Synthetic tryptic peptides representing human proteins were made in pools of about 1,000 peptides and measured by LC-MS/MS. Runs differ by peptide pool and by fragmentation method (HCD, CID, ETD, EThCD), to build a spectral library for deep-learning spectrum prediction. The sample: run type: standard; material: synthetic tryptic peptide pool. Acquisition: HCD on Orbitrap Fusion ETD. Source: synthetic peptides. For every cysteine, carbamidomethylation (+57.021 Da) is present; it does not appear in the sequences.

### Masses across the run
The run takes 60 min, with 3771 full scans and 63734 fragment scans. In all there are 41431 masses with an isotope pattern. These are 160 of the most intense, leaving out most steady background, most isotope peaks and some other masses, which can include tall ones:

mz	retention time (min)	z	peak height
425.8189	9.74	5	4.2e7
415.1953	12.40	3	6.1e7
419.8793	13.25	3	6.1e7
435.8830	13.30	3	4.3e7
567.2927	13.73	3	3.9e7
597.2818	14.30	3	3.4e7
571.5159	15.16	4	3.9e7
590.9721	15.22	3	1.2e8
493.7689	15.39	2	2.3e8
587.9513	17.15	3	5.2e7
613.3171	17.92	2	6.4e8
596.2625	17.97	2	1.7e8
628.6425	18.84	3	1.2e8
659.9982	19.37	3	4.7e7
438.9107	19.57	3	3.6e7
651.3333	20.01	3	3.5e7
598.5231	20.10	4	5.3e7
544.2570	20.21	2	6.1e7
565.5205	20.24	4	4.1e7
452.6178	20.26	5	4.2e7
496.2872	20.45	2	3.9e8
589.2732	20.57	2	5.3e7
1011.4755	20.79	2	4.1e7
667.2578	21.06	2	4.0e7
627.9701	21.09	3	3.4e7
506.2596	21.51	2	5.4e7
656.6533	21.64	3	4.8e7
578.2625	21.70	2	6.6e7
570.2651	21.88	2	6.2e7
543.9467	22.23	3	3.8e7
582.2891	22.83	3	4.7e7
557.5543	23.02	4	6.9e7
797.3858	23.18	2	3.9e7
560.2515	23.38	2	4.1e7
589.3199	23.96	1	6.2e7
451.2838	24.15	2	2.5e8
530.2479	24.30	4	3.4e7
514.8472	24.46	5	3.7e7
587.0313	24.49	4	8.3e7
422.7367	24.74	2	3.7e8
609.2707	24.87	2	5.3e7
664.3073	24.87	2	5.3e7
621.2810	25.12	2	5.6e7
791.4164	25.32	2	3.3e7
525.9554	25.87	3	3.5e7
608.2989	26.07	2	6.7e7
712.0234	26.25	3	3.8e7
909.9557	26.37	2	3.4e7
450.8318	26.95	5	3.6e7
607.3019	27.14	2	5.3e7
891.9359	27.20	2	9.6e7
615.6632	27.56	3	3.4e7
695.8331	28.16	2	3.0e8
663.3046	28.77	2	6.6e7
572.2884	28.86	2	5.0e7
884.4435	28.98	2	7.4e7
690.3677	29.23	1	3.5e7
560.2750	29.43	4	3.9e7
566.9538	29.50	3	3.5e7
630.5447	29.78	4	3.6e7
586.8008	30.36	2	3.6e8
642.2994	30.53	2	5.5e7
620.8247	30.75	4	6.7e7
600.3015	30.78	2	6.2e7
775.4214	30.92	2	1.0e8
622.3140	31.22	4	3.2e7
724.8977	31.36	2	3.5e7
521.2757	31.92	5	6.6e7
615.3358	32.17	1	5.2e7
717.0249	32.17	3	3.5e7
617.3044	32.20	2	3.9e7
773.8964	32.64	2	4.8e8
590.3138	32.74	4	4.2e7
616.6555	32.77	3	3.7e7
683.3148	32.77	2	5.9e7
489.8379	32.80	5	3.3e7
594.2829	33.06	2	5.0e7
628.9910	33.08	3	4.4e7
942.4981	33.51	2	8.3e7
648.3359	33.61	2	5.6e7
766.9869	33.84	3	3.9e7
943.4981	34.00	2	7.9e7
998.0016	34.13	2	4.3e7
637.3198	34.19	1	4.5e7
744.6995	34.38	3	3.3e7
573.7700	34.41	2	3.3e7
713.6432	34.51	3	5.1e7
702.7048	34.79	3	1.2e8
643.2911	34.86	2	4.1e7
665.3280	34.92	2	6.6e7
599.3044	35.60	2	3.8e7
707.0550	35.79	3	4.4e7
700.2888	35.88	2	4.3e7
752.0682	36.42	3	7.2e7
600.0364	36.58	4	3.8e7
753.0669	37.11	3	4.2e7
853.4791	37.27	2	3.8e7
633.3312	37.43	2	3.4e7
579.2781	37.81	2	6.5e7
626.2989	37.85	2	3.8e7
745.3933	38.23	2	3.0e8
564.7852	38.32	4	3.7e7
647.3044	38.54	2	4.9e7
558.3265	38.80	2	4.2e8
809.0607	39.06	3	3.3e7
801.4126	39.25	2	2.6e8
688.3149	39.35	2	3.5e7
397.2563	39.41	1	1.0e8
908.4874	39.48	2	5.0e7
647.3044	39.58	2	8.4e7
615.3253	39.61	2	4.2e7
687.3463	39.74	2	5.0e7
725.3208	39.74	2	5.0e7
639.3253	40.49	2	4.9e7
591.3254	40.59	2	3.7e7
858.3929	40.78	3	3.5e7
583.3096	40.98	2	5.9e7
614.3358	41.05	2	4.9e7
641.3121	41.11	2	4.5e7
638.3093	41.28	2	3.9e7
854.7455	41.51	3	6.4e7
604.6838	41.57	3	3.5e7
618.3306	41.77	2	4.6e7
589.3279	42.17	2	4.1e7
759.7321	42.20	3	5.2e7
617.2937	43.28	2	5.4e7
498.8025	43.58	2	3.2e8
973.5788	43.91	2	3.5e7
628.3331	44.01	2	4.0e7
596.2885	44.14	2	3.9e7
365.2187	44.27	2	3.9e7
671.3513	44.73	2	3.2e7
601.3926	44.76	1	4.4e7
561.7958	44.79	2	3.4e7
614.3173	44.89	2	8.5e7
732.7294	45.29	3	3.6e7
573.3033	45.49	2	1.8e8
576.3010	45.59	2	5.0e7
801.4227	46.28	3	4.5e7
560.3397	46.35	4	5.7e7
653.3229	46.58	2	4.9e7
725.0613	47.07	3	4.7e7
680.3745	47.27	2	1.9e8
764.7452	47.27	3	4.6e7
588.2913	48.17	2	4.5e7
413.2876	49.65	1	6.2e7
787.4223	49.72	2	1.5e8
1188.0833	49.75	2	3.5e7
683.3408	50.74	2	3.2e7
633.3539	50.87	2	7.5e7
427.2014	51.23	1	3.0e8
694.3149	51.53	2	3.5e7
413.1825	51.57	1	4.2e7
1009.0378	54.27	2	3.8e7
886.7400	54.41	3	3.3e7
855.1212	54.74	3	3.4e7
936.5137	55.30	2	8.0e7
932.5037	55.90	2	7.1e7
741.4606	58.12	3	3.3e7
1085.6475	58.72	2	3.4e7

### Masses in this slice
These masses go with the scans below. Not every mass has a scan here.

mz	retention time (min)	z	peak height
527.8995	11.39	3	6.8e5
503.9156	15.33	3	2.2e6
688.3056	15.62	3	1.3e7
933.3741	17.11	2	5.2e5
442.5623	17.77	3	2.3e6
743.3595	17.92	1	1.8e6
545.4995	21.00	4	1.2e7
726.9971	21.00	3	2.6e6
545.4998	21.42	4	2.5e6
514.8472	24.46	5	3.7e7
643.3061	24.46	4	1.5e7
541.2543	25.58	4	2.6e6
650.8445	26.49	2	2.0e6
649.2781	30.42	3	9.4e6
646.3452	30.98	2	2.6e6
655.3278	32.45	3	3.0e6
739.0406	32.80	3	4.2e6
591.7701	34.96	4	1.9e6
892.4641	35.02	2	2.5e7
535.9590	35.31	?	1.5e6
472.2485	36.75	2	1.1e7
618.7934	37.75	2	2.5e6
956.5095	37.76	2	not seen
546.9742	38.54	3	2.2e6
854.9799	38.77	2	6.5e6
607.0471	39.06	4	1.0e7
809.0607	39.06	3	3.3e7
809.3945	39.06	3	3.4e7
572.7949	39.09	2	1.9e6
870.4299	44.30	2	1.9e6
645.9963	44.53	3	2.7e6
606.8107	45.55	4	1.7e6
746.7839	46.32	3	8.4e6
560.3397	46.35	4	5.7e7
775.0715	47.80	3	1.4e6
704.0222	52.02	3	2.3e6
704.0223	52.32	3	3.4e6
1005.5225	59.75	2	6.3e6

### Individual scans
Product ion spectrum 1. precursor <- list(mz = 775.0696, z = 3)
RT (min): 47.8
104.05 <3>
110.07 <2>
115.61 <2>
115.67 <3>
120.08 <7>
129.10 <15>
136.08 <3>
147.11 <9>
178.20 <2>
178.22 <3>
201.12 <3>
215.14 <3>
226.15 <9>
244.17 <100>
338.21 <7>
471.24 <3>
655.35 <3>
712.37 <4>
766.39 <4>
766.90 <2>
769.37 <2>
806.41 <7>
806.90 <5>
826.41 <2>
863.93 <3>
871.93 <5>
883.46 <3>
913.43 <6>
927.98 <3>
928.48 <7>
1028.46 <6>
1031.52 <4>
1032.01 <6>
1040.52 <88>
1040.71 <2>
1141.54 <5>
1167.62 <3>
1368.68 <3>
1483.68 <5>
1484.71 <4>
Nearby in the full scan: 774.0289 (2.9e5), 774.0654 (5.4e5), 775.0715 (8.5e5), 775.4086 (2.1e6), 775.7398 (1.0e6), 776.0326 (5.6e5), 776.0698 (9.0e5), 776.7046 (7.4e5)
What each peak is: 147.11 (y1), 244.17 (y2), 863.93 (y16++), 927.98 (y17++), 338.21 (b3), 712.37 (b6), 826.41 (b7), 1167.62 (b10), 883.46 (b15++), 1040.52 (b19++), 129.10 (y1-H2O), 226.15 (y2-H2O), 1031.52 (b19-H2O++), 1032.01 (b19-NH3++), 471.24 (int(LIDE)), 104.05 (immonium M)
Candidate: (-17.03)-QILMKDNLIDEELARAGADPK, probability 0.90

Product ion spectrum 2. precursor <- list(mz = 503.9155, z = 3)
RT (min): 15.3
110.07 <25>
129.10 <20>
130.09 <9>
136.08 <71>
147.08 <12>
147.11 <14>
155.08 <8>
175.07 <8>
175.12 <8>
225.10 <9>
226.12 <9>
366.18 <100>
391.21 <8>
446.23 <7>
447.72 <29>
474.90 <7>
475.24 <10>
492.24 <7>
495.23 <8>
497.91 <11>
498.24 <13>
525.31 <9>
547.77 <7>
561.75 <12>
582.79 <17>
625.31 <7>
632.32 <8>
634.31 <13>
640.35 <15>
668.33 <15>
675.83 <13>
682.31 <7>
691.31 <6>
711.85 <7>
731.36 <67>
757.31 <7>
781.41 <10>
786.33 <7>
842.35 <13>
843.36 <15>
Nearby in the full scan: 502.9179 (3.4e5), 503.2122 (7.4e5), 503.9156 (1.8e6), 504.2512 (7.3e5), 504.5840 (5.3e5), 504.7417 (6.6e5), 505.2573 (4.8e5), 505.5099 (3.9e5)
What each peak is: 147.11 (y1), 525.31 (y4), 640.35 (y5), 668.33 (y11++), 711.85 (y12++), 474.90 (y12+++), 175.07 (b2), 757.31 (b7), 561.75 (b10++), 682.31 (b12++), 129.10 (y1-H2O), 130.09 (y1-NH3), 547.77 (y9-NH3++), 147.08 (a2), 497.91 (parent-H2O+++), 498.24 (parent-NH3+++), 110.07 (immonium H), 475.24 (y12+++ isotope)
Candidate: SSSHQETLDHIQK, probability 0.99

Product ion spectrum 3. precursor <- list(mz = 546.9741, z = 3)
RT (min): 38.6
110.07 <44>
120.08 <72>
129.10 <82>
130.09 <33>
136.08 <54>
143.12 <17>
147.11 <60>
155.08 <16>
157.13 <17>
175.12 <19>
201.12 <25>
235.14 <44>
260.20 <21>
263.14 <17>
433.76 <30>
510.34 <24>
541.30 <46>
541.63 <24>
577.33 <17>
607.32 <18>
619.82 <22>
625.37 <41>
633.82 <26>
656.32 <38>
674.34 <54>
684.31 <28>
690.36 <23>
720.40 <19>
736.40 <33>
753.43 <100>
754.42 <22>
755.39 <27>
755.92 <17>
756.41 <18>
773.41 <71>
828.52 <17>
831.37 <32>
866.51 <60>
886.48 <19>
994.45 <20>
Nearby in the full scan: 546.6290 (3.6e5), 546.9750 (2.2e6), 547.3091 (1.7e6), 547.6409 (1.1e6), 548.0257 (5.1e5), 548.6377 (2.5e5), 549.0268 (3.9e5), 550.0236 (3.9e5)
What each peak is: 147.11 (y1), 260.20 (y2), 510.34 (y4), 625.37 (y5), 753.43 (y6), 866.51 (y7), 433.76 (y7++), 577.33 (y10++), 755.92 (y13++), 674.34 (b6), 773.41 (b7), 886.48 (b8), 633.82 (b11++), 690.36 (b12++), 129.10 (y1-H2O), 130.09 (y1-NH3), 736.40 (y6-NH3), 656.32 (b6-H2O), 755.39 (b7-H2O), 541.30 (parent-NH3+++), 110.07 (immonium H), 541.63 (parent-NH3+++ isotope), 754.42 (y6 isotope), 756.41 (y13++ isotope)
Candidate: KDEITSVLQDHLIK, probability 0.99

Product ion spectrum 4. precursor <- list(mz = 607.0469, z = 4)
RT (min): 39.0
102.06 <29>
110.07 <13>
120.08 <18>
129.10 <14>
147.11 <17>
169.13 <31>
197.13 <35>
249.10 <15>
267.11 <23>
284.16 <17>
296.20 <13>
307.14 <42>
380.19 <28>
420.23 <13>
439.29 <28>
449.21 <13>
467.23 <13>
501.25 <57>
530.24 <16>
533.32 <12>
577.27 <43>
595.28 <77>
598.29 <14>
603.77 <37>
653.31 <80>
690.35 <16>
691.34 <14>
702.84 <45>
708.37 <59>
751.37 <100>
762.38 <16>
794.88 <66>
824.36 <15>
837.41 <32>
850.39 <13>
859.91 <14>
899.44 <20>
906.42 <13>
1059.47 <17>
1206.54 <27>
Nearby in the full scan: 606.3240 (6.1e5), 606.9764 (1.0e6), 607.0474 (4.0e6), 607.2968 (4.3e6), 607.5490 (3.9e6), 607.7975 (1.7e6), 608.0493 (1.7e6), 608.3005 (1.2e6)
What each peak is: 147.11 (y1), 307.14 (y2), 420.23 (y3), 533.32 (y4), 762.38 (y6), 899.44 (y7), 1059.47 (y8), 530.24 (y8++), 1206.54 (y9), 603.77 (y9++), 653.31 (y10++), 702.84 (y11++), 751.37 (y12++), 501.25 (y12+++), 794.88 (y13++), 267.11 (b2), 380.19 (b3), 467.23 (b4), 595.28 (b5), 708.37 (b6), 837.41 (b7), 129.10 (y1-H2O), 850.39 (y14-H2O++), 249.10 (b2-H2O), 449.21 (b4-H2O), 577.27 (b5-H2O), 690.35 (b6-H2O), 691.34 (b6-NH3), 102.06 (a1), 169.13 (int(PV-CO)), 197.13 (int(PV)), 284.16 (int(SPV)), 296.20 (int(PVV)), 110.07 (immonium H), 120.08 (immonium F)
Candidate: EHLSQLESPVVFCHNDLLCK, probability 0.99

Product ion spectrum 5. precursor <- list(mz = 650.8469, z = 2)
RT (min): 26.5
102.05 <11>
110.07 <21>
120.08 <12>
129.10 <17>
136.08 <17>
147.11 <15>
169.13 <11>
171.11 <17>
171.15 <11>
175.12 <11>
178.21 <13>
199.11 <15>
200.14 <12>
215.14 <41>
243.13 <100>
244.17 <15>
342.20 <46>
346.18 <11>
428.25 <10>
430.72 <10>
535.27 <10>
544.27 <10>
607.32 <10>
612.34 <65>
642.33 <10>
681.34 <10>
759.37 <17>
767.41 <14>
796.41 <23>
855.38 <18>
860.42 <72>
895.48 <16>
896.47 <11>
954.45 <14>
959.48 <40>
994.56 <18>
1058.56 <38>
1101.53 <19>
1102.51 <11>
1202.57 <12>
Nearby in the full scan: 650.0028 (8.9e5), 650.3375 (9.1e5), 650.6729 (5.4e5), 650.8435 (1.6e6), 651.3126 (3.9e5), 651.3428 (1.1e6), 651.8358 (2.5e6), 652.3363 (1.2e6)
What each peak is: 147.11 (y1), 244.17 (y2), 428.25 (y4), 612.34 (y6), 759.37 (y7), 860.42 (y8), 430.72 (y8++), 959.48 (y9), 1058.56 (y10), 243.13 (b2), 342.20 (b3), 129.10 (y1-H2O), 796.41 (y8-CH4SO), 895.48 (y9-CH4SO), 994.56 (y10-CH4SO), 215.14 (a2), 642.33 (parent-NH3++), 102.05 (immonium E)
Candidate: LEVVTM(+15.99)PSPSPK, probability 0.99

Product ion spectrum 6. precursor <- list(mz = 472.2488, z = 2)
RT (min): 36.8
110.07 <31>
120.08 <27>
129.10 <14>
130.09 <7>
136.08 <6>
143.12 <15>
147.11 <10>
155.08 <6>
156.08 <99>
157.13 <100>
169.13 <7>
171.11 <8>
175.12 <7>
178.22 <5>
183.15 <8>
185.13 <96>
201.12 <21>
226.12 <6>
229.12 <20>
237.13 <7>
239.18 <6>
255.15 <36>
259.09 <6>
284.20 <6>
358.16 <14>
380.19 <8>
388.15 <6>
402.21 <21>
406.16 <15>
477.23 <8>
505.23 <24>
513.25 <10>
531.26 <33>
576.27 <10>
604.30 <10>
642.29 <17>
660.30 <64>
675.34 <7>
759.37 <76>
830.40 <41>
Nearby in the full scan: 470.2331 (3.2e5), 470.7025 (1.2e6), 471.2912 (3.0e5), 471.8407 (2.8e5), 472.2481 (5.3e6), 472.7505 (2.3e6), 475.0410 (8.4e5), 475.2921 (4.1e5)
What each peak is: 156.08 (y1), 255.15 (y2), 402.21 (y3), 531.26 (y4), 660.30 (y5), 759.37 (y6), 380.19 (y6++), 830.40 (y7), 185.13 (b2), 284.20 (b3), 237.13 (y2-H2O), 513.25 (y4-H2O), 642.29 (y5-H2O), 157.13 (a2), 143.12 (int(AV-CO)), 171.11 (int(AV)), 201.12 (int(VE-CO)), 229.12 (int(VE)), 259.09 (int(EE)), 358.16 (int(VEE)), 388.15 (int(EEF-H2O)), 406.16 (int(EEF)), 505.23 (int(VEEF)), 110.07 (immonium H), 120.08 (immonium F)
Candidate: LAVEEFVH, probability 0.99

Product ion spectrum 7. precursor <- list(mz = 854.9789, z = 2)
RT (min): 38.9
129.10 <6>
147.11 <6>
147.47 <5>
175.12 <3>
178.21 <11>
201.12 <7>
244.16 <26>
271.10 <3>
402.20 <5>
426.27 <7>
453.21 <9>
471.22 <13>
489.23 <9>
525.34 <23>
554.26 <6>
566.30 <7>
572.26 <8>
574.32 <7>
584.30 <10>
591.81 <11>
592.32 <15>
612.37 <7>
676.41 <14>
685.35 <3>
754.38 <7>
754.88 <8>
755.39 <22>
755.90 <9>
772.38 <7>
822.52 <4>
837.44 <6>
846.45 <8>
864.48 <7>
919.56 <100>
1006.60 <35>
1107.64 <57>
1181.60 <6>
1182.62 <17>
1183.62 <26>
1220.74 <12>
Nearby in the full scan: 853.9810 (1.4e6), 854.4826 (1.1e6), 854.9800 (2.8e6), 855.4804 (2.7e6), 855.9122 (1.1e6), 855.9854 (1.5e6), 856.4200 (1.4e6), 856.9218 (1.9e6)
What each peak is: 147.11 (y1), 244.16 (y2), 525.34 (y5), 612.37 (y6), 822.52 (y8), 919.56 (y9), 1006.60 (y10), 1107.64 (y11), 1220.74 (y12), 201.12 (b2), 402.20 (b5), 489.23 (b6), 129.10 (y1-H2O), 471.22 (b6-H2O), 584.30 (b7-H2O), 685.35 (b8-H2O), 772.38 (b9-H2O), 846.45 (parent-NH3++)
Candidate: LSSGGSITSPPLSPALPK, probability 0.99

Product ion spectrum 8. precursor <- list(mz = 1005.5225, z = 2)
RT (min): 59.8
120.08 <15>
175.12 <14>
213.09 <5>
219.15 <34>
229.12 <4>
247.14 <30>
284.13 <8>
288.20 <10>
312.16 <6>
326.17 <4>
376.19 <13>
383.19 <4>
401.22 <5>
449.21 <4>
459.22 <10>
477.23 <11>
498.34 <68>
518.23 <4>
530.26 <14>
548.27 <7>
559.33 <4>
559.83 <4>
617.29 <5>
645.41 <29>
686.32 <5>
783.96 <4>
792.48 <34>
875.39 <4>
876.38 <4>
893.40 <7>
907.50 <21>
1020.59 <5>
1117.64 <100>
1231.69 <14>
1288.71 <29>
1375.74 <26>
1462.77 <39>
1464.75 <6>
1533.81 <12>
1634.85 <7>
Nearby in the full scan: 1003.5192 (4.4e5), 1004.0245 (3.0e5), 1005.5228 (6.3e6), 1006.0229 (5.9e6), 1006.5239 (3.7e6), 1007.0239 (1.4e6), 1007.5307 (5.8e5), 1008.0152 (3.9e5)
What each peak is: 175.12 (y1), 288.20 (y2), 498.34 (y4), 645.41 (y5), 792.48 (y6), 907.50 (y7), 1020.59 (y8), 1117.64 (y9), 559.33 (y9++), 1231.69 (y10), 1288.71 (y11), 1375.74 (y12), 1462.77 (y13), 1533.81 (y14), 1634.85 (y15), 247.14 (b2), 376.19 (b3), 477.23 (b4), 548.27 (b5), 893.40 (b9), 459.22 (b4-H2O), 530.26 (b5-H2O), 617.29 (b6-H2O), 875.39 (b9-H2O), 876.38 (b9-NH3), 219.15 (a2), 229.12 (int(VE)), 326.17 (int(PLD)), 120.08 (immonium F), 559.83 (y9++ isotope)
Candidate: FVETASSGNPLDFFPILR, probability 0.99

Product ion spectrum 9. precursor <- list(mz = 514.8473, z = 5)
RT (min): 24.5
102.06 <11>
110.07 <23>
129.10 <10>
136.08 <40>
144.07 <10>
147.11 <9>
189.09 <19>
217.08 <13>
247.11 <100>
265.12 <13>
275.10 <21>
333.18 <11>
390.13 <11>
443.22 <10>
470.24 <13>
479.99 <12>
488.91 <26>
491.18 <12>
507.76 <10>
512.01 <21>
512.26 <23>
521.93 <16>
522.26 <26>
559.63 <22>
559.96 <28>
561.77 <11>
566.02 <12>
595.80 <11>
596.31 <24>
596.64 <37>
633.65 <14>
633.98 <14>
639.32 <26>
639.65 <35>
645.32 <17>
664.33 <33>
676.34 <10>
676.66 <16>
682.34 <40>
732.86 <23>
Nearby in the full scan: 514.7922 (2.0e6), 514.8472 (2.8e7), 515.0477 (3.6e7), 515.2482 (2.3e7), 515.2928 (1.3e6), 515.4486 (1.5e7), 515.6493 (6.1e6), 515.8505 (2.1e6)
What each peak is: 147.11 (y1), 333.18 (y3), 470.24 (y4), 595.80 (y10++), 664.33 (y11++), 443.22 (y11+++), 732.86 (y12++), 488.91 (y12+++), 521.93 (y13+++), 559.63 (y14+++), 645.32 (y16+++), 129.10 (y1-H2O), 275.10 (b2-H2O), 390.13 (b3-H2O), 491.18 (b4-H2O), 102.06 (a1), 265.12 (a2), 110.07 (immonium H), 136.08 (immonium Y), 522.26 (y13+++ isotope), 559.96 (y14+++ isotope)
Candidate: EYDTQEQLVHHINNEHIHGEK, probability 0.90

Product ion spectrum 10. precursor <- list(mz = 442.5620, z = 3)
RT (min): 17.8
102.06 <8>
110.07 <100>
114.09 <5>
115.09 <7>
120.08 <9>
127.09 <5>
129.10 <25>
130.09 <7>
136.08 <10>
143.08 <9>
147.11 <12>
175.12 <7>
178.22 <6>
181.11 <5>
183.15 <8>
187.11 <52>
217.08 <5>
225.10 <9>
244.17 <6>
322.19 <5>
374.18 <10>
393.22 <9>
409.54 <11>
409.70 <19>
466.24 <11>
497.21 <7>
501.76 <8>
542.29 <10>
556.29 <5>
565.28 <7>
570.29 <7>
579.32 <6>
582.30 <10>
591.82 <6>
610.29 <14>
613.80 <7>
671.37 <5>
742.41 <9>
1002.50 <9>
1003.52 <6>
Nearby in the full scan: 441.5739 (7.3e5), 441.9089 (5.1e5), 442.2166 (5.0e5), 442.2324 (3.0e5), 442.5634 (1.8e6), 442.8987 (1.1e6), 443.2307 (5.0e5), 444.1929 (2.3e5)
What each peak is: 187.11 (y2), 579.32 (y6), 225.10 (b2), 497.21 (b5), 610.29 (b6), 374.18 (b7++), 409.70 (b8++), 466.24 (b9++), 1002.50 (b10), 501.76 (b10++), 570.29 (b11++), 542.29 (y11-H2O++), 582.30 (a6), 322.19 (int(LHA)), 393.22 (int(HALA)), 110.07 (immonium H), 1003.52 (b10 isotope)
Candidate: HSASNLHALAHPA, probability 0.99

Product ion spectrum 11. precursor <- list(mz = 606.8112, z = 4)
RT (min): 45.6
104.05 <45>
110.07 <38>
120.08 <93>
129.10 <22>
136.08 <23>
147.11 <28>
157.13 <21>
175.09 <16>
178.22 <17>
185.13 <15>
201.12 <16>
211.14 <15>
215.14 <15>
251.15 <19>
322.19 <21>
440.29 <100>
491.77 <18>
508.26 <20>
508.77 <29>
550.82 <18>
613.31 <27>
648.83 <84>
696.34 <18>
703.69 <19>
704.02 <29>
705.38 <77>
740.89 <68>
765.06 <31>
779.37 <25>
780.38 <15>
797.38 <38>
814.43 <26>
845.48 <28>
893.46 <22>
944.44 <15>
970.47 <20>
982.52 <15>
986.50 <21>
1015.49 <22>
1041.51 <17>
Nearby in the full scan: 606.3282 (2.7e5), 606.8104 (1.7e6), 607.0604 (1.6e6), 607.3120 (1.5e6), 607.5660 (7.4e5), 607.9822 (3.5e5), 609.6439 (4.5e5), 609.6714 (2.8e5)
What each peak is: 147.11 (y1), 440.29 (y4), 845.48 (y7), 982.52 (y8), 491.77 (y8++), 613.31 (y10++), 648.83 (y11++), 705.38 (y12++), 740.89 (y13++), 814.43 (y14++), 893.46 (y16++), 986.50 (y17++), 703.69 (y18+++), 765.06 (y20+++), 696.34 (b6), 797.38 (b7), 944.44 (b8), 1015.49 (b9), 1041.51 (b18++), 129.10 (y1-H2O), 779.37 (b7-H2O), 175.09 (a2), 157.13 (int(AI-CO)), 185.13 (int(AI)), 251.15 (int(IH)), 322.19 (int(AIH)), 508.26 (int(AIHW)), 104.05 (immonium M), 110.07 (immonium H), 120.08 (immonium F), 136.08 (immonium Y), 704.02 (y18+++ isotope), 780.38 (b7-H2O isotope)
Candidate: MAIHWGTFALANEHYLEPPVK, probability 0.99

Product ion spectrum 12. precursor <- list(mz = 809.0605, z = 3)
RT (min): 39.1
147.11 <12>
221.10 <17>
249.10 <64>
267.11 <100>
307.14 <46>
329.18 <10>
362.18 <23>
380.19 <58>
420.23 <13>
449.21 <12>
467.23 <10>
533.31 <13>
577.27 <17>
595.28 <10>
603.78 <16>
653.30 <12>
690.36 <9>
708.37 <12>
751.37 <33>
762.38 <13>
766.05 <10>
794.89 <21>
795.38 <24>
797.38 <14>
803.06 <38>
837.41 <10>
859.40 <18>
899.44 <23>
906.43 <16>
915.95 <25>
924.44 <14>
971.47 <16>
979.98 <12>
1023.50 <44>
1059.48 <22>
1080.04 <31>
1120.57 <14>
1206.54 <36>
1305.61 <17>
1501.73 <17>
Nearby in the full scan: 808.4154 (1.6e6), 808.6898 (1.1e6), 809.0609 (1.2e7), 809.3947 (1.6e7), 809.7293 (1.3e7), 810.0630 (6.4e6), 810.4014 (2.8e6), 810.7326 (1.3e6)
Same neutral mass as scan 4, in a different charge state and at about the same time. The peaks in common include scan 4's y6, y7, y8, y9, y9++, y10++, y12++ and y13++.
What each peak is: 147.11 (y1), 307.14 (y2), 420.23 (y3), 533.31 (y4), 762.38 (y6), 899.44 (y7), 1059.48 (y8), 1206.54 (y9), 603.78 (y9++), 1305.61 (y10), 653.30 (y10++), 1501.73 (y12), 751.37 (y12++), 794.89 (y13++), 859.40 (y14++), 915.95 (y15++), 979.98 (y16++), 1023.50 (y17++), 1080.04 (y18++), 766.05 (y19+++), 267.11 (b2), 380.19 (b3), 467.23 (b4), 595.28 (b5), 708.37 (b6), 837.41 (b7), 924.44 (b8), 1120.57 (b10), 971.47 (y16-NH3++), 249.10 (b2-H2O), 362.18 (b3-H2O), 449.21 (b4-H2O), 577.27 (b5-H2O), 690.36 (b6-H2O), 906.43 (b8-H2O), 803.06 (parent-H2O+++), 329.18 (int(LSQ)), 795.38 (y13++ isotope)
Candidate: EHLSQLESPVVFCHNDLLCK, probability 0.99

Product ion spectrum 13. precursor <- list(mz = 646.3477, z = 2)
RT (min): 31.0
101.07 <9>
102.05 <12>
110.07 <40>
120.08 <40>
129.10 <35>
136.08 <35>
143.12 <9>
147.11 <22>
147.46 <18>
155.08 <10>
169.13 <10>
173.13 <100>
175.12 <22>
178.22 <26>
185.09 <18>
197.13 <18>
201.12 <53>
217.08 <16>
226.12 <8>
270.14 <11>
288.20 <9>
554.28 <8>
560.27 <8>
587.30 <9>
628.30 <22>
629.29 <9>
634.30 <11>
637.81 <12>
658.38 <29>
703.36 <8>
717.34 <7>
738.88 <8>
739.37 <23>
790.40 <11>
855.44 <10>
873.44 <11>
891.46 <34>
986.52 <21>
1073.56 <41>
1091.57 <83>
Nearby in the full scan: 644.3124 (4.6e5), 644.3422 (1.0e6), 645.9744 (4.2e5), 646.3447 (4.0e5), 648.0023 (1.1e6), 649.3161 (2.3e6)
What each peak is: 634.30 (y7), 790.40 (y8), 891.46 (y9), 1091.57 (y11), 201.12 (b2), 658.38 (b6), 986.52 (b10), 1073.56 (b11), 873.44 (y9-H2O), 270.14 (b3-H2O), 173.13 (a2), 155.08 (int(PG))
Candidate: SISLTRPGSSSLS, probability 0.99

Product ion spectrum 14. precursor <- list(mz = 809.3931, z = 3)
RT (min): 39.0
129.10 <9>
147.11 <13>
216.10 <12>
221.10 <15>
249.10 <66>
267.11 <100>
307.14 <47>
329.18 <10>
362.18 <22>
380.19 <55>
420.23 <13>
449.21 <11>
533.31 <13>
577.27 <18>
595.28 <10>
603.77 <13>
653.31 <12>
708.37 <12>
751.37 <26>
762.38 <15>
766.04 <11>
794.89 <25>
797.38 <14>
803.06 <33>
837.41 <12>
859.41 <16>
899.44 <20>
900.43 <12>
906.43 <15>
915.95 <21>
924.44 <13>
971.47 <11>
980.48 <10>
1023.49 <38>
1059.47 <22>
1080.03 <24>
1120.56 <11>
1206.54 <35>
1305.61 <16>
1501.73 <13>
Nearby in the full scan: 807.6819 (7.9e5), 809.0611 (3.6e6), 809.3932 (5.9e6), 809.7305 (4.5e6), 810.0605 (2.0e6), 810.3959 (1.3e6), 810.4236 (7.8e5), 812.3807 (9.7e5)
What each peak is: 147.11 (y1), 307.14 (y2), 420.23 (y3), 533.31 (y4), 762.38 (y6), 899.44 (y7), 1059.47 (y8), 1206.54 (y9), 603.77 (y9++), 1305.61 (y10), 653.31 (y10++), 1501.73 (y12), 751.37 (y12++), 794.89 (y13++), 859.41 (y14++), 915.95 (y15++), 1023.49 (y17++), 1080.03 (y18++), 766.04 (y19+++), 267.11 (b2), 380.19 (b3), 595.28 (b5), 708.37 (b6), 837.41 (b7), 924.44 (b8), 1120.56 (b10), 129.10 (y1-H2O), 971.47 (y16-NH3++), 249.10 (b2-H2O), 362.18 (b3-H2O), 449.21 (b4-H2O), 577.27 (b5-H2O), 906.43 (b8-H2O), 803.06 (parent-H2O+++), 216.10 (int(SQ)), 329.18 (int(LSQ))
Candidate: EHLSQLESPVVFCHNDLLCK via the M+1 peak, probability 0.90

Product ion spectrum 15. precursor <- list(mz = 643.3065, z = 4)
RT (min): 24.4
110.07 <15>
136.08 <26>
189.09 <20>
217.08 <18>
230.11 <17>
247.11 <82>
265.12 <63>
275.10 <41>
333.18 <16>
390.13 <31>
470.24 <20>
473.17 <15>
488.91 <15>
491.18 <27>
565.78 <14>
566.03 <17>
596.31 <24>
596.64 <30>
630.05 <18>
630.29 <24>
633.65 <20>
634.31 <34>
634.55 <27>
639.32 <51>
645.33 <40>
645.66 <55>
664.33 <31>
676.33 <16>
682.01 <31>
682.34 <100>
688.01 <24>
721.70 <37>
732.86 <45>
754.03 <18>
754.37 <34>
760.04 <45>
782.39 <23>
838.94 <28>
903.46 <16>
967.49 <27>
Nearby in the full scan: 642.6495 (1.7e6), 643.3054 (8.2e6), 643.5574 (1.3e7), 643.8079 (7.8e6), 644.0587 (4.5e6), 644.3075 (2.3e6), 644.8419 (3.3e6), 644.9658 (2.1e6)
The same neutral mass as scan 9, at another charge and at about the same time. The peaks in common include that scan's y3, y4, y11++, y12++, y12+++ and y16+++.
What each peak is: 333.18 (y3), 470.24 (y4), 664.33 (y11++), 732.86 (y12++), 488.91 (y12+++), 782.39 (y13++), 838.94 (y14++), 967.49 (y16++), 645.33 (y16+++), 688.01 (y17+++), 721.70 (y18+++), 760.04 (y19+++), 275.10 (b2-H2O), 390.13 (b3-H2O), 491.18 (b4-H2O), 265.12 (a2), 189.09 (int(DT-CO)), 217.08 (int(DT)), 230.11 (int(TQ)), 110.07 (immonium H), 136.08 (immonium Y), 645.66 (y16+++ isotope)
Candidate: EYDTQEQLVHHINNEHIHGEK, probability 0.99

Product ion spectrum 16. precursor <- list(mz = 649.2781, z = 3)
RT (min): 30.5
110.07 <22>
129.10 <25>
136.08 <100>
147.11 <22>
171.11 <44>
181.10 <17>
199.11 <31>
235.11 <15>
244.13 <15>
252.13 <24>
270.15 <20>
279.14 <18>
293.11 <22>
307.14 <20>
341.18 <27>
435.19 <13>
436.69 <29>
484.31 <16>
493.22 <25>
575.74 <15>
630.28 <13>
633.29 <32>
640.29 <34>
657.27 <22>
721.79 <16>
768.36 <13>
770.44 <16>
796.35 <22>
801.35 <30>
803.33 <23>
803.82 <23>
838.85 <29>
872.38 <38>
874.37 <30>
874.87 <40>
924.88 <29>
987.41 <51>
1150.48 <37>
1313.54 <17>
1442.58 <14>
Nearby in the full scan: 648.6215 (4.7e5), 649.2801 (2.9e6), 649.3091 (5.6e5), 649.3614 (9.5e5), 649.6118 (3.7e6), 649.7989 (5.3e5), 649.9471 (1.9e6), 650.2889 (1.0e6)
What each peak is: 147.11 (y1), 307.14 (y2), 493.22 (y3), 630.28 (y4), 801.35 (y6), 872.38 (y7), 436.69 (y7++), 987.41 (y8), 1150.48 (y9), 575.74 (y9++), 1313.54 (y10), 657.27 (y10++), 1442.58 (y11), 721.79 (y11++), 803.33 (y12++), 838.85 (y13++), 874.37 (y14++), 924.88 (y15++), 199.11 (b2), 270.15 (b3), 341.18 (b4), 633.29 (b6), 796.35 (b7), 129.10 (y1-H2O), 181.10 (b2-H2O), 252.13 (b3-H2O), 171.11 (a2), 768.36 (a7), 235.11 (int(AY)), 244.13 (int(TAA)), 293.11 (int(YE)), 435.19 (int(AAYE)), 110.07 (immonium H), 136.08 (immonium Y), 803.82 (y12++ isotope), 874.87 (y14++ isotope)
Candidate: PTAAYEYYDAGNHWCK, probability 0.99

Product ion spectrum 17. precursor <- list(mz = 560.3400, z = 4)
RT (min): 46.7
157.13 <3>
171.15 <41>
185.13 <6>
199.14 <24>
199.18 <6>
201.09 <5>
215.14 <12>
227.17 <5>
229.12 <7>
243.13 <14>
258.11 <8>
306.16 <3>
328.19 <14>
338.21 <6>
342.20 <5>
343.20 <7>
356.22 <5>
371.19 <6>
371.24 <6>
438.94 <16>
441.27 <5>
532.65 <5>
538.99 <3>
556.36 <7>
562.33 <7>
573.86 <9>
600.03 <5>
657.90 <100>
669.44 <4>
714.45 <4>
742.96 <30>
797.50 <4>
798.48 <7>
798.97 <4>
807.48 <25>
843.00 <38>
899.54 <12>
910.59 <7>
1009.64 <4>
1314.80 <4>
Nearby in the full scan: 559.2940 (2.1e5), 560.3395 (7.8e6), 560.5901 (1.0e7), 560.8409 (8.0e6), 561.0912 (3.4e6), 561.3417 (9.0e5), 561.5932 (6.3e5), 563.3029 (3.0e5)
What each peak is: 371.24 (y3), 556.36 (y5), 669.44 (y6), 797.50 (y7), 910.59 (y8), 1009.64 (y9), 573.86 (y10++), 1314.80 (y12), 657.90 (y12++), 438.94 (y12+++), 714.45 (y13++), 742.96 (y14++), 807.48 (y15++), 843.00 (y16++), 562.33 (y16+++), 899.54 (y17++), 600.03 (y17+++), 199.14 (b2), 328.19 (b3), 441.27 (b4), 798.97 (y15-NH3++), 171.15 (a2), 157.13 (int(LA-CO)), 185.13 (int(LA)), 199.18 (int(LL-CO)), 201.09 (int(AE)), 215.14 (int(EL-CO)), 227.17 (int(LL)), 229.12 (int(VE)), 243.13 (int(EL)), 258.11 (int(AEG)), 306.16 (int(PAH)), 338.21 (int(ELL-H2O)), 342.20 (int(VEL)), 356.22 (int(ELL)), 371.19 (int(LAEG))
Candidate: VVELLAEGIPAHVIQLGKPVR, probability 0.99

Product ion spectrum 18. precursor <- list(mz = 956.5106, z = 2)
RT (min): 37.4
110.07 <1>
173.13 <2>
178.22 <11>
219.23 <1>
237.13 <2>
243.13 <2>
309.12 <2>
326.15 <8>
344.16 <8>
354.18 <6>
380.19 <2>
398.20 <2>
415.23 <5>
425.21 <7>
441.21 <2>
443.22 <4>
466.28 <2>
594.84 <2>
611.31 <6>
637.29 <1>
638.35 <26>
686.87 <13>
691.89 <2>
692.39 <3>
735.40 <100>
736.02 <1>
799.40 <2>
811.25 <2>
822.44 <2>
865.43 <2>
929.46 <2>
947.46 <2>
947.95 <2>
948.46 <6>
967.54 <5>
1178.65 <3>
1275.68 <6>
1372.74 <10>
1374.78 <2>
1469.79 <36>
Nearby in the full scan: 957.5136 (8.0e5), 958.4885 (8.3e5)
What each peak is: 466.28 (y4), 967.54 (y9), 1178.65 (y11), 1275.68 (y12), 638.35 (y12++), 1372.74 (y13), 686.87 (y13++), 1469.79 (y14), 735.40 (y14++), 344.16 (b5), 443.22 (b6), 326.15 (b5-H2O), 425.21 (b6-H2O), 415.23 (a6), 380.19 (int(PNPA))
Candidate: AGGASVPPPPNPAVSFPPPR, probability 0.90

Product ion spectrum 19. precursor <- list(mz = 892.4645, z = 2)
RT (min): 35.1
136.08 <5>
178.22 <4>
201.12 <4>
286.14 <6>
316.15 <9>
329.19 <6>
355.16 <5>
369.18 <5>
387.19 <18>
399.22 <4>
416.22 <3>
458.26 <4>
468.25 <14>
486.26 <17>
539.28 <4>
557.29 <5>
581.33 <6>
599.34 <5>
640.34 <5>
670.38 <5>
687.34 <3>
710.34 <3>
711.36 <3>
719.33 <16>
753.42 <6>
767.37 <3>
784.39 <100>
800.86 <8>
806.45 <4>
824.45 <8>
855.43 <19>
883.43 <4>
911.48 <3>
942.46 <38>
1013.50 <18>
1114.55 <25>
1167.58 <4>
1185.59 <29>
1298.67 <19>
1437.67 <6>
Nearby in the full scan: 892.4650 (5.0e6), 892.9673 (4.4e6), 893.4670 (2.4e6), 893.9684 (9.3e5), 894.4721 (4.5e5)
What each peak is: 329.19 (y3), 416.22 (y4), 687.34 (y7), 784.39 (y8), 855.43 (y9), 942.46 (y10), 1013.50 (y11), 1114.55 (y12), 1185.59 (y13), 1298.67 (y14), 201.12 (b2), 316.15 (b3), 387.19 (b4), 486.26 (b5), 599.34 (b6), 670.38 (b7), 767.37 (y8-NH3), 1167.58 (y13-H2O), 369.18 (b4-H2O), 468.25 (b5-H2O), 581.33 (b6-H2O), 753.42 (b8-H2O), 824.45 (b9-H2O), 911.48 (b10-H2O), 458.26 (a5), 286.14 (int(DAV)), 399.22 (int(IDAV))
Candidate: SIDAVIATASAPPSSSPGR, probability 0.99

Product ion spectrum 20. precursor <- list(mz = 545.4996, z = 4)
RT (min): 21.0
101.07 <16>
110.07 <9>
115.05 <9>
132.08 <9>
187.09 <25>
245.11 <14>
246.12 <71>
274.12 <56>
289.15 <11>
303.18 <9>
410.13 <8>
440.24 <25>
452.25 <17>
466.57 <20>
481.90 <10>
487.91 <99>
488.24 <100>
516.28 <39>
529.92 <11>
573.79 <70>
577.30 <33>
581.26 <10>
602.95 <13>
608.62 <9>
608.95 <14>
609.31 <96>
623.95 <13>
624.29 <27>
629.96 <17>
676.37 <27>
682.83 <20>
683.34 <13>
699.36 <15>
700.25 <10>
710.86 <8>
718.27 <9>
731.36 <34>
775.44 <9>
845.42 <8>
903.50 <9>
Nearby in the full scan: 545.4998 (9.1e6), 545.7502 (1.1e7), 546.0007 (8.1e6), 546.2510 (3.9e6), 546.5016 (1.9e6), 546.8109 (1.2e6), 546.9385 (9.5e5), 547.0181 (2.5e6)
What each peak is: 303.18 (y2), 440.24 (y3), 577.30 (y4), 289.15 (y4++), 676.37 (y5), 775.44 (y6), 903.50 (y8), 452.25 (y8++), 516.28 (y10++), 573.79 (y11++), 609.31 (y12++), 682.83 (y13++), 731.36 (y14++), 487.91 (y14+++), 274.12 (b2), 718.27 (b7), 699.36 (y14-CH4SO++), 246.12 (a2), 101.07 (immonium Q), 110.07 (immonium H), 488.24 (y14+++ isotope), 683.34 (y13++ isotope)
Candidate: SWQGDGSPM(+15.99)AN(+0.98)GAGAVVHHQR, probability 0.98

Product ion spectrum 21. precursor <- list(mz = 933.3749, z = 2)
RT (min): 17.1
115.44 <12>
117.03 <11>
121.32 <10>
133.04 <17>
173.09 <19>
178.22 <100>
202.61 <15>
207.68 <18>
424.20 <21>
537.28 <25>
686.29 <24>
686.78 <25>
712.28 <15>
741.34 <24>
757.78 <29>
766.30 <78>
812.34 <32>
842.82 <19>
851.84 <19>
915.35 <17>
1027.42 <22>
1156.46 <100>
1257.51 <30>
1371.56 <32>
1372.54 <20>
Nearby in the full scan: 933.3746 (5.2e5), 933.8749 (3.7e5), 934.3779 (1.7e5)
What each peak is: 424.20 (b5), 537.28 (b6), 812.34 (b8), 1027.42 (b10), 1156.46 (b11), 1257.51 (b12), 1371.56 (b13), 686.29 (b13++), 766.30 (b14++), 757.78 (b14-NH3++), 851.84 (b16-NH3++), 173.09 (int(TA)), 133.04 (immonium C(cam)), 686.78 (b13++ isotope)
Candidate: SGAAHLCDSQETNCSTAG, probability 0.90

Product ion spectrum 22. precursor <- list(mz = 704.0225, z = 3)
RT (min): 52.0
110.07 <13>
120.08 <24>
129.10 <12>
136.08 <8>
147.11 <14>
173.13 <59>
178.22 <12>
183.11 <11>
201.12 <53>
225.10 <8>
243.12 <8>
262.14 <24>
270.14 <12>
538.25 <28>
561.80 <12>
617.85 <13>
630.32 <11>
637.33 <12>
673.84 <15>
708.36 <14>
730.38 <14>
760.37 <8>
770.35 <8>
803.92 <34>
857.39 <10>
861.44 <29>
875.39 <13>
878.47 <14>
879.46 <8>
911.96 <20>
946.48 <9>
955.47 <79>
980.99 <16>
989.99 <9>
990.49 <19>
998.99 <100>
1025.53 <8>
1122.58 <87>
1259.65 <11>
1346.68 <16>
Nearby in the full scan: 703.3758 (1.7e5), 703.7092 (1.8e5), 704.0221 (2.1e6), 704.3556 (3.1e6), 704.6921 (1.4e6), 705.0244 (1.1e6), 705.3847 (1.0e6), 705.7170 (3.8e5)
What each peak is: 147.11 (y1), 262.14 (y2), 538.25 (y4), 637.33 (y5), 708.36 (y6), 878.47 (y8), 1025.53 (y9), 1122.58 (y10), 561.80 (y10++), 1259.65 (y11), 630.32 (y11++), 1346.68 (y12), 673.84 (y12++), 730.38 (y13++), 803.92 (y14++), 861.44 (y15++), 911.96 (y16++), 955.47 (y17++), 998.99 (y18++), 201.12 (b2), 129.10 (y1-H2O), 989.99 (y18-H2O++), 183.11 (b2-H2O), 270.14 (b3-H2O), 173.13 (a2), 225.10 (int(SH)), 110.07 (immonium H), 120.08 (immonium F), 879.46 (y8 isotope), 990.49 (y18-H2O++ isotope)
Candidate: ISSTDFLSHPFGIAVFEDK, probability 0.99

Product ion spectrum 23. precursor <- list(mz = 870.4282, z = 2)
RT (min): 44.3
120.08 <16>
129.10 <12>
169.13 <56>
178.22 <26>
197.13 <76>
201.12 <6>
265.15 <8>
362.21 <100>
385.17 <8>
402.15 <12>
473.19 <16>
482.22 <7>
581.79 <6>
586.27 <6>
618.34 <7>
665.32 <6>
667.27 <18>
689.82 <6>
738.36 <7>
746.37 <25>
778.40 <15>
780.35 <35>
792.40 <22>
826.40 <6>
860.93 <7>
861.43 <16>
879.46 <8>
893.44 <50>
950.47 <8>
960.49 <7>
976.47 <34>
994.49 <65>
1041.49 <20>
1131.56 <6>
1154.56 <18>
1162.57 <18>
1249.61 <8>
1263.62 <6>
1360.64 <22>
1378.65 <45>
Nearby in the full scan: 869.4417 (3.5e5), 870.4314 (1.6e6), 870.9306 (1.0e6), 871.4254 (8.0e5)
What each peak is: 265.15 (y2), 362.21 (y3), 746.37 (y7), 667.27 (b6), 780.35 (b7), 893.44 (b8), 994.49 (b9), 1162.57 (b11), 581.79 (b11++), 1249.61 (b12), 1378.65 (b13), 738.36 (b14++), 976.47 (b9-H2O), 1360.64 (b13-H2O), 169.13 (int(PV-CO)), 197.13 (int(PV)), 385.17 (int(PASE)), 482.22 (int(PASEP)), 665.32 (int(PSETHI)), 120.08 (immonium F)
Candidate: DPSETHILTPASEPVF, probability 0.99

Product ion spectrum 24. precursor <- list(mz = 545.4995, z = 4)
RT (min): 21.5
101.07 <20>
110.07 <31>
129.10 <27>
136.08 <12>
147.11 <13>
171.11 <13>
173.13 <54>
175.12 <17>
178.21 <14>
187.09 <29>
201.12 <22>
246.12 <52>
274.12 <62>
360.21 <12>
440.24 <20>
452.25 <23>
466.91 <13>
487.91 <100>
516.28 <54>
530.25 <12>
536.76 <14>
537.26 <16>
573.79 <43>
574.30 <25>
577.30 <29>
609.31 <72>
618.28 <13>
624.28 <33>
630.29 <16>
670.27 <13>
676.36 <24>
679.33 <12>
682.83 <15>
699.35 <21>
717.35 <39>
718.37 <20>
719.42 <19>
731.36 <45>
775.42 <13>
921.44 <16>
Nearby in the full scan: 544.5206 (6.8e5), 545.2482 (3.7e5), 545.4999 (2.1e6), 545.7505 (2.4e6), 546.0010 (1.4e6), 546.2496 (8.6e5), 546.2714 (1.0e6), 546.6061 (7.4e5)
Same precursor as scan 20 and at about the same time. Recurring here: scan 20's y5, y8++, y10++, y11++, y12++, y13++, y14++ and y14+++.
What each peak is: 175.12 (y1), 440.24 (y3), 577.30 (y4), 676.36 (y5), 775.42 (y6), 452.25 (y8++), 516.28 (y10++), 573.79 (y11++), 609.31 (y12++), 682.83 (y13++), 731.36 (y14++), 487.91 (y14+++), 274.12 (b2), 699.35 (y14-CH4SO++), 246.12 (a2), 171.11 (int(AV)), 101.07 (immonium Q), 110.07 (immonium H), 574.30 (y11++ isotope)
Candidate: SWQGDGSPM(+15.99)AN(+0.98)GAGAVVHHQR, probability 0.90

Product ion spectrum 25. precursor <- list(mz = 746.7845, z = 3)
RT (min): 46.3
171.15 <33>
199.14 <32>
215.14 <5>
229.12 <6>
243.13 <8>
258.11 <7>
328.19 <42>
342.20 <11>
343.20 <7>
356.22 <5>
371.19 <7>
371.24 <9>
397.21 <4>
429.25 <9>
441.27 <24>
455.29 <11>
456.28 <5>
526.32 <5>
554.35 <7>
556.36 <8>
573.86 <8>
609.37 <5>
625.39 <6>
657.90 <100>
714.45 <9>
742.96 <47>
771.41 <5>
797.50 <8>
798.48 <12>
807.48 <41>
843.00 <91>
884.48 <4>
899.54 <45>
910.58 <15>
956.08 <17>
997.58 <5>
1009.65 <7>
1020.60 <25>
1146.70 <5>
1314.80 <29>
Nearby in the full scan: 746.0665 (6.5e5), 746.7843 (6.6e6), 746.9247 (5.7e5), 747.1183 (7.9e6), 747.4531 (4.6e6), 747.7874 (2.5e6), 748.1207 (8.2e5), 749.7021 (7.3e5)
Same neutral mass as scan 17, in a different charge state and at about the same time. Shared peaks include scan 17's y10++, y12, y12++, y13++, y14++, y15++, y16++ and y17++.
What each peak is: 371.24 (y3), 556.36 (y5), 797.50 (y7), 910.58 (y8), 1009.65 (y9), 573.86 (y10++), 1314.80 (y12), 657.90 (y12++), 714.45 (y13++), 742.96 (y14++), 807.48 (y15++), 843.00 (y16++), 899.54 (y17++), 956.08 (y18++), 1020.60 (y19++), 199.14 (b2), 328.19 (b3), 441.27 (b4), 554.35 (b5), 625.39 (b6), 798.48 (y15-H2O++), 171.15 (a2), 215.14 (int(EL-CO)), 229.12 (int(VE)), 243.13 (int(EL)), 258.11 (int(AEG)), 342.20 (int(VEL)), 356.22 (int(ELL)), 371.19 (int(LAEG)), 397.21 (int(EGIP)), 455.29 (int(VELL)), 456.28 (int(VELL) isotope)
Candidate: VVELLAEGIPAHVIQLGKPVR, probability 0.99

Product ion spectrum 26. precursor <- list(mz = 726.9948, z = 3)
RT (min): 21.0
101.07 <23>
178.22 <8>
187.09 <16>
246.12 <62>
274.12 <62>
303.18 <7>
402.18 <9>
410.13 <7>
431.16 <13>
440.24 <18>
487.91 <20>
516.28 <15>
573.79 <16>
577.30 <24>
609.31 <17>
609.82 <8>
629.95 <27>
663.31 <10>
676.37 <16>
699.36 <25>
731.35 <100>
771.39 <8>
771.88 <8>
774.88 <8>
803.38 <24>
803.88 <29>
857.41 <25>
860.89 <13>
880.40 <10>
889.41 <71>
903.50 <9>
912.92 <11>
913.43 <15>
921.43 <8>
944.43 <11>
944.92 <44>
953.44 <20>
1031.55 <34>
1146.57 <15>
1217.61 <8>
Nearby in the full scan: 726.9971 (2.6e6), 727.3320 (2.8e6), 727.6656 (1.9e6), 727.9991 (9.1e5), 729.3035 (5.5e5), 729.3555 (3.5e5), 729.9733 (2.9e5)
Same neutral mass as scan 24, in a different charge state and at about the same time. The peaks in common include scan 24's b2, y3, y4, y5, y10++, y11++, y12++ and y14++.
What each peak is: 303.18 (y2), 440.24 (y3), 577.30 (y4), 676.37 (y5), 903.50 (y8), 1031.55 (y10), 516.28 (y10++), 1146.57 (y11), 573.79 (y11++), 1217.61 (y12), 609.31 (y12++), 731.35 (y14++), 774.88 (y15++), 803.38 (y16++), 860.89 (y17++), 889.41 (y18++), 953.44 (y19++), 274.12 (b2), 402.18 (b3), 699.36 (y14-CH4SO++), 771.39 (y16-CH4SO++), 857.41 (y18-CH4SO++), 880.40 (y18-H2O++), 921.43 (y19-CH4SO++), 944.43 (y19-H2O++), 944.92 (y19-NH3++), 246.12 (a2), 431.16 (int(PM(+15.99)AN(+0.98))), 101.07 (immonium Q), 609.82 (y12++ isotope), 771.88 (y16-CH4SO++ isotope), 803.88 (y16++ isotope)
Candidate: SWQGDGSPM(+15.99)AN(+0.98)GAGAVVHHQR, probability 0.99

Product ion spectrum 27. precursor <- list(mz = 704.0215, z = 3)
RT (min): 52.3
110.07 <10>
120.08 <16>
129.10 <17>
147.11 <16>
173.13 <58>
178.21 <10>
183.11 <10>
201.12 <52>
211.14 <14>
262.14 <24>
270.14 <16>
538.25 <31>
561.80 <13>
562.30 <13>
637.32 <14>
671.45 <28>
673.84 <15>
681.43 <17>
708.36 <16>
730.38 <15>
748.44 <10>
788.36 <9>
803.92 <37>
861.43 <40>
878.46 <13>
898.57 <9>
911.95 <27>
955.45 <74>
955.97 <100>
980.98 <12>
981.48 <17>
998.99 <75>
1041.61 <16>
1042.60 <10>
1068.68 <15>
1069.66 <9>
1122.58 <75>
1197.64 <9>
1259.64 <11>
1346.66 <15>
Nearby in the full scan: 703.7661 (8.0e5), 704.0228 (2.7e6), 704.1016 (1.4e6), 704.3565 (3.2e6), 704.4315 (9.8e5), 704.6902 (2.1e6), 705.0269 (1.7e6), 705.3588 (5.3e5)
Same precursor as scan 22 and at about the same time. The peaks in common include that scan's y11, y12, y12++, y13++, y14++, y15++, y16++ and y18++.
What each peak is: 147.11 (y1), 262.14 (y2), 538.25 (y4), 637.32 (y5), 708.36 (y6), 878.46 (y8), 1122.58 (y10), 561.80 (y10++), 1259.64 (y11), 1346.66 (y12), 673.84 (y12++), 730.38 (y13++), 803.92 (y14++), 861.43 (y15++), 911.95 (y16++), 998.99 (y18++), 201.12 (b2), 129.10 (y1-H2O), 183.11 (b2-H2O), 270.14 (b3-H2O), 173.13 (a2), 110.07 (immonium H), 120.08 (immonium F), 562.30 (y10++ isotope)
Candidate: ISSTDFLSHPFGIAVFEDK, probability 0.99

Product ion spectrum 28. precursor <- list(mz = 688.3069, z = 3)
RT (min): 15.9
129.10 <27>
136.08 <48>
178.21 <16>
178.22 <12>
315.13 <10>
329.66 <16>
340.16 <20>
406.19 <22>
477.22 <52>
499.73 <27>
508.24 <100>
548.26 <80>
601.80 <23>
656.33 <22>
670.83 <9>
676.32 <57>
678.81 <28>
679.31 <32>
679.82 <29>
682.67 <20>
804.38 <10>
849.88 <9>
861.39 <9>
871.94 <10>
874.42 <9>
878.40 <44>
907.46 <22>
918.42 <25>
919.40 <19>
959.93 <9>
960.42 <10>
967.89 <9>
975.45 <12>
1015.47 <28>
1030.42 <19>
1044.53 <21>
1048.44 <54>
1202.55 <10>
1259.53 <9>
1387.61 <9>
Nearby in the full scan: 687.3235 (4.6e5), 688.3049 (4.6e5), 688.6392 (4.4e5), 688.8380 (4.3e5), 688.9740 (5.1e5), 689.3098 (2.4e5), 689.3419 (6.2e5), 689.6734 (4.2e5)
What each peak is: 406.19 (y3), 477.22 (y4), 548.26 (y5), 676.32 (y6), 804.38 (y7), 861.39 (y8), 918.42 (y9), 1015.47 (y10), 508.24 (y10++), 849.88 (y17++), 878.40 (y18++), 959.93 (y19++), 919.40 (b10), 1048.44 (b11), 1259.53 (b14), 1387.61 (b15), 499.73 (y10-NH3++), 1030.42 (b11-H2O), 340.16 (int(PGGQ)), 136.08 (immonium Y), 960.42 (y19++ isotope)
Candidate: GSYGSTAHASEPGGQQAAACR, probability 0.99

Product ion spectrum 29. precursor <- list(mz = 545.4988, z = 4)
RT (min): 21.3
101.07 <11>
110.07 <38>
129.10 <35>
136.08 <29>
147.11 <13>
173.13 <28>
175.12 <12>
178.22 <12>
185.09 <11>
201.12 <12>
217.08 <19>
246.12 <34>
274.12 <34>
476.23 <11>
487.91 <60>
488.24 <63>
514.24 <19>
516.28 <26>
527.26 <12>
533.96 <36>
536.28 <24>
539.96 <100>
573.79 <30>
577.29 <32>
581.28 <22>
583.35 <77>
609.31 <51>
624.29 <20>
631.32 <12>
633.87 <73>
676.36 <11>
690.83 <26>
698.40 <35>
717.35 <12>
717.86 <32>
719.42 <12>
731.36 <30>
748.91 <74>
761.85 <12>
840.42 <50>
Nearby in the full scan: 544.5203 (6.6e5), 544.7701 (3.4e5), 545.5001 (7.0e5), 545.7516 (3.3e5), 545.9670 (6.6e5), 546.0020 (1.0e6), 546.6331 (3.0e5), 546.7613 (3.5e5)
The same precursor as scan 24 and at about the same time. The peaks in common include scan 24's y1, y4, y5, y10++, y11++, y12++, y14++ and y14+++.
What each peak is: 175.12 (y1), 577.29 (y4), 676.36 (y5), 516.28 (y10++), 573.79 (y11++), 609.31 (y12++), 731.36 (y14++), 487.91 (y14+++), 274.12 (b2), 246.12 (a2), 101.07 (immonium Q), 110.07 (immonium H), 488.24 (y14+++ isotope)
Candidate: SWQGDGSPM(+15.99)AN(+0.98)GAGAVVHHQR, probability 0.90

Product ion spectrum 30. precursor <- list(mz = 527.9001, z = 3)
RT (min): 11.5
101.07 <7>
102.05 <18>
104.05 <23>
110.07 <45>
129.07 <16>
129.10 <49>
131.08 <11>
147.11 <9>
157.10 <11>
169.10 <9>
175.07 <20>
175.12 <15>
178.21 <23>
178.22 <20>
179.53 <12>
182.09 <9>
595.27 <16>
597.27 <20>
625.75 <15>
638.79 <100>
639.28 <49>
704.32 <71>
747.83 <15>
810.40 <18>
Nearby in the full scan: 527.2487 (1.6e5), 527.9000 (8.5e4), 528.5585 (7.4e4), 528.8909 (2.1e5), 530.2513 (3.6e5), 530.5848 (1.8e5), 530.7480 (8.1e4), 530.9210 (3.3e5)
What each peak is: 175.12 (y1), 638.79 (y10++), 747.83 (y12++), 175.07 (b2), 102.05 (immonium E), 104.05 (immonium M), 639.28 (y10++ isotope)
Candidate: SSMDPNDMMREIR, probability 0.90

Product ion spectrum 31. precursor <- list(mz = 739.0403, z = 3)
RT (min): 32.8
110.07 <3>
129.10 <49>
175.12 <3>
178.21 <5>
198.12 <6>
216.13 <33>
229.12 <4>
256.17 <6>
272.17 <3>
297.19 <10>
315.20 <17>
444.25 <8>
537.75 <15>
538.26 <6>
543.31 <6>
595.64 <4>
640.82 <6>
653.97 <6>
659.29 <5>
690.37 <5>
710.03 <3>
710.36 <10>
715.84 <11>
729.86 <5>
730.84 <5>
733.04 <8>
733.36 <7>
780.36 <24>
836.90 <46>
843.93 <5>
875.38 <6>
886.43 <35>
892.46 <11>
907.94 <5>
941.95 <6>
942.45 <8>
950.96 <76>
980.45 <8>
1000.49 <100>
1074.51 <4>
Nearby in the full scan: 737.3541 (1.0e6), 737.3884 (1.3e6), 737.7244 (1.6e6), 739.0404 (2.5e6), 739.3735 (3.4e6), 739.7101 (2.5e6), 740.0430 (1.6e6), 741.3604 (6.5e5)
What each peak is: 175.12 (y1), 272.17 (y2), 1074.51 (y8), 537.75 (y8++), 659.29 (y10++), 715.84 (y11++), 780.36 (y12++), 836.90 (y13++), 886.43 (y14++), 950.96 (y15++), 1000.49 (y16++), 710.03 (y17+++), 216.13 (b2), 315.20 (b3), 444.25 (b4), 543.31 (b5), 941.95 (y15-H2O++), 942.45 (y15-NH3++), 198.12 (b2-H2O), 297.19 (b3-H2O), 733.04 (parent-H2O+++), 733.36 (parent-NH3+++), 229.12 (int(VE)), 538.26 (y8++ isotope)
Candidate: SKVEVIELQDVECEERPR, probability 0.99

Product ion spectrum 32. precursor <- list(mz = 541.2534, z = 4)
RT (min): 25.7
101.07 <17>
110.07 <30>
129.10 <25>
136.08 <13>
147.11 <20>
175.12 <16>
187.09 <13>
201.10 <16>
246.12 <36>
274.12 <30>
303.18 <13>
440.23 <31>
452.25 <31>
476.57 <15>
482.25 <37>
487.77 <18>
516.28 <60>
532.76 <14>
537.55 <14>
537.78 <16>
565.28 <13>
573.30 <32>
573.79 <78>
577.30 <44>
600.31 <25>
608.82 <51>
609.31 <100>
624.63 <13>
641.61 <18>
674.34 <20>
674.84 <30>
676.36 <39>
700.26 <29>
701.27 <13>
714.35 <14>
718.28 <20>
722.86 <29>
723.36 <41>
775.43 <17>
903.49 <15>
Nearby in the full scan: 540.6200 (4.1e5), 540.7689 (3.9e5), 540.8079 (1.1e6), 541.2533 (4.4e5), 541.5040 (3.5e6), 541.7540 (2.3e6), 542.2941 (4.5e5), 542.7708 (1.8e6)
Against scan 26, this peptide measures about 16.98 Da lighter. The peaks in common include scan 26's b2, y2, y3, y4, y5, y8 and y10++. Moved by the same mass, divided by the ion's charge: that scan's y14++ to 722.86.
What each peak is: 175.12 (y1), 303.18 (y2), 440.23 (y3), 577.30 (y4), 676.36 (y5), 775.43 (y6), 903.49 (y8), 452.25 (y8++), 487.77 (y9++), 516.28 (y10++), 573.30 (y11++), 608.82 (y12++), 674.34 (y13++), 722.86 (y14++), 482.25 (y14+++), 274.12 (b2), 718.28 (b7), 600.31 (y12-NH3++), 714.35 (y14-NH3++), 700.26 (b7-H2O), 246.12 (a2), 101.07 (immonium Q), 110.07 (immonium H), 674.84 (y13++ isotope), 701.27 (b7-H2O isotope), 723.36 (y14++ isotope)
Candidate: SWQGDGSPMANGAGAVVHHQR, probability 0.99

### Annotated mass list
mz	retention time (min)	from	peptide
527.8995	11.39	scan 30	SSMDPNDMMREIR
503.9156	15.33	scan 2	SSSHQETLDHIQK
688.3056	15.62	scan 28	GSYGSTAHASEPGGQQAAACR
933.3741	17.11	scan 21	SGAAHLCDSQETNCSTAG
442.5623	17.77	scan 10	HSASNLHALAHPA
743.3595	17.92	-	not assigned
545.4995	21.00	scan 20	SWQGDGSPM(+15.99)AN(+0.98)GAGAVVHHQR
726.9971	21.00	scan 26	SWQGDGSPM(+15.99)AN(+0.98)GAGAVVHHQR
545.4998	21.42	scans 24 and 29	SWQGDGSPM(+15.99)AN(+0.98)GAGAVVHHQR
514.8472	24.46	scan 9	EYDTQEQLVHHINNEHIHGEK
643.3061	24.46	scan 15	EYDTQEQLVHHINNEHIHGEK
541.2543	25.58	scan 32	SWQGDGSPMANGAGAVVHHQR
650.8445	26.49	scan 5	LEVVTM(+15.99)PSPSPK
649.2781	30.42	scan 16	PTAAYEYYDAGNHWCK
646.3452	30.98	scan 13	SISLTRPGSSSLS
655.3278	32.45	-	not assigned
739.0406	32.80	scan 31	SKVEVIELQDVECEERPR
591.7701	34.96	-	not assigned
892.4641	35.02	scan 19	SIDAVIATASAPPSSSPGR
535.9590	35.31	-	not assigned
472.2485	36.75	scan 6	LAVEEFVH
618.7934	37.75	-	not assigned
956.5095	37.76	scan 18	AGGASVPPPPNPAVSFPPPR
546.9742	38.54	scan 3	KDEITSVLQDHLIK
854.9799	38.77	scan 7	LSSGGSITSPPLSPALPK
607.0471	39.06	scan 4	EHLSQLESPVVFCHNDLLCK
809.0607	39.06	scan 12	EHLSQLESPVVFCHNDLLCK
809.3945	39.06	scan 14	EHLSQLESPVVFCHNDLLCK via the M+1 peak
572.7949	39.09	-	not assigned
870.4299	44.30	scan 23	DPSETHILTPASEPVF
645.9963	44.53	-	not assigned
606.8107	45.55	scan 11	MAIHWGTFALANEHYLEPPVK
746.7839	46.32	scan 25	VVELLAEGIPAHVIQLGKPVR
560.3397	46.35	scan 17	VVELLAEGIPAHVIQLGKPVR
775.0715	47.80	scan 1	(-17.03)-QILMKDNLIDEELARAGADPK
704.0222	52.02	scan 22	ISSTDFLSHPFGIAVFEDK
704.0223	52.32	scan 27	ISSTDFLSHPFGIAVFEDK
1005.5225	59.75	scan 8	FVETASSGNPLDFFPILR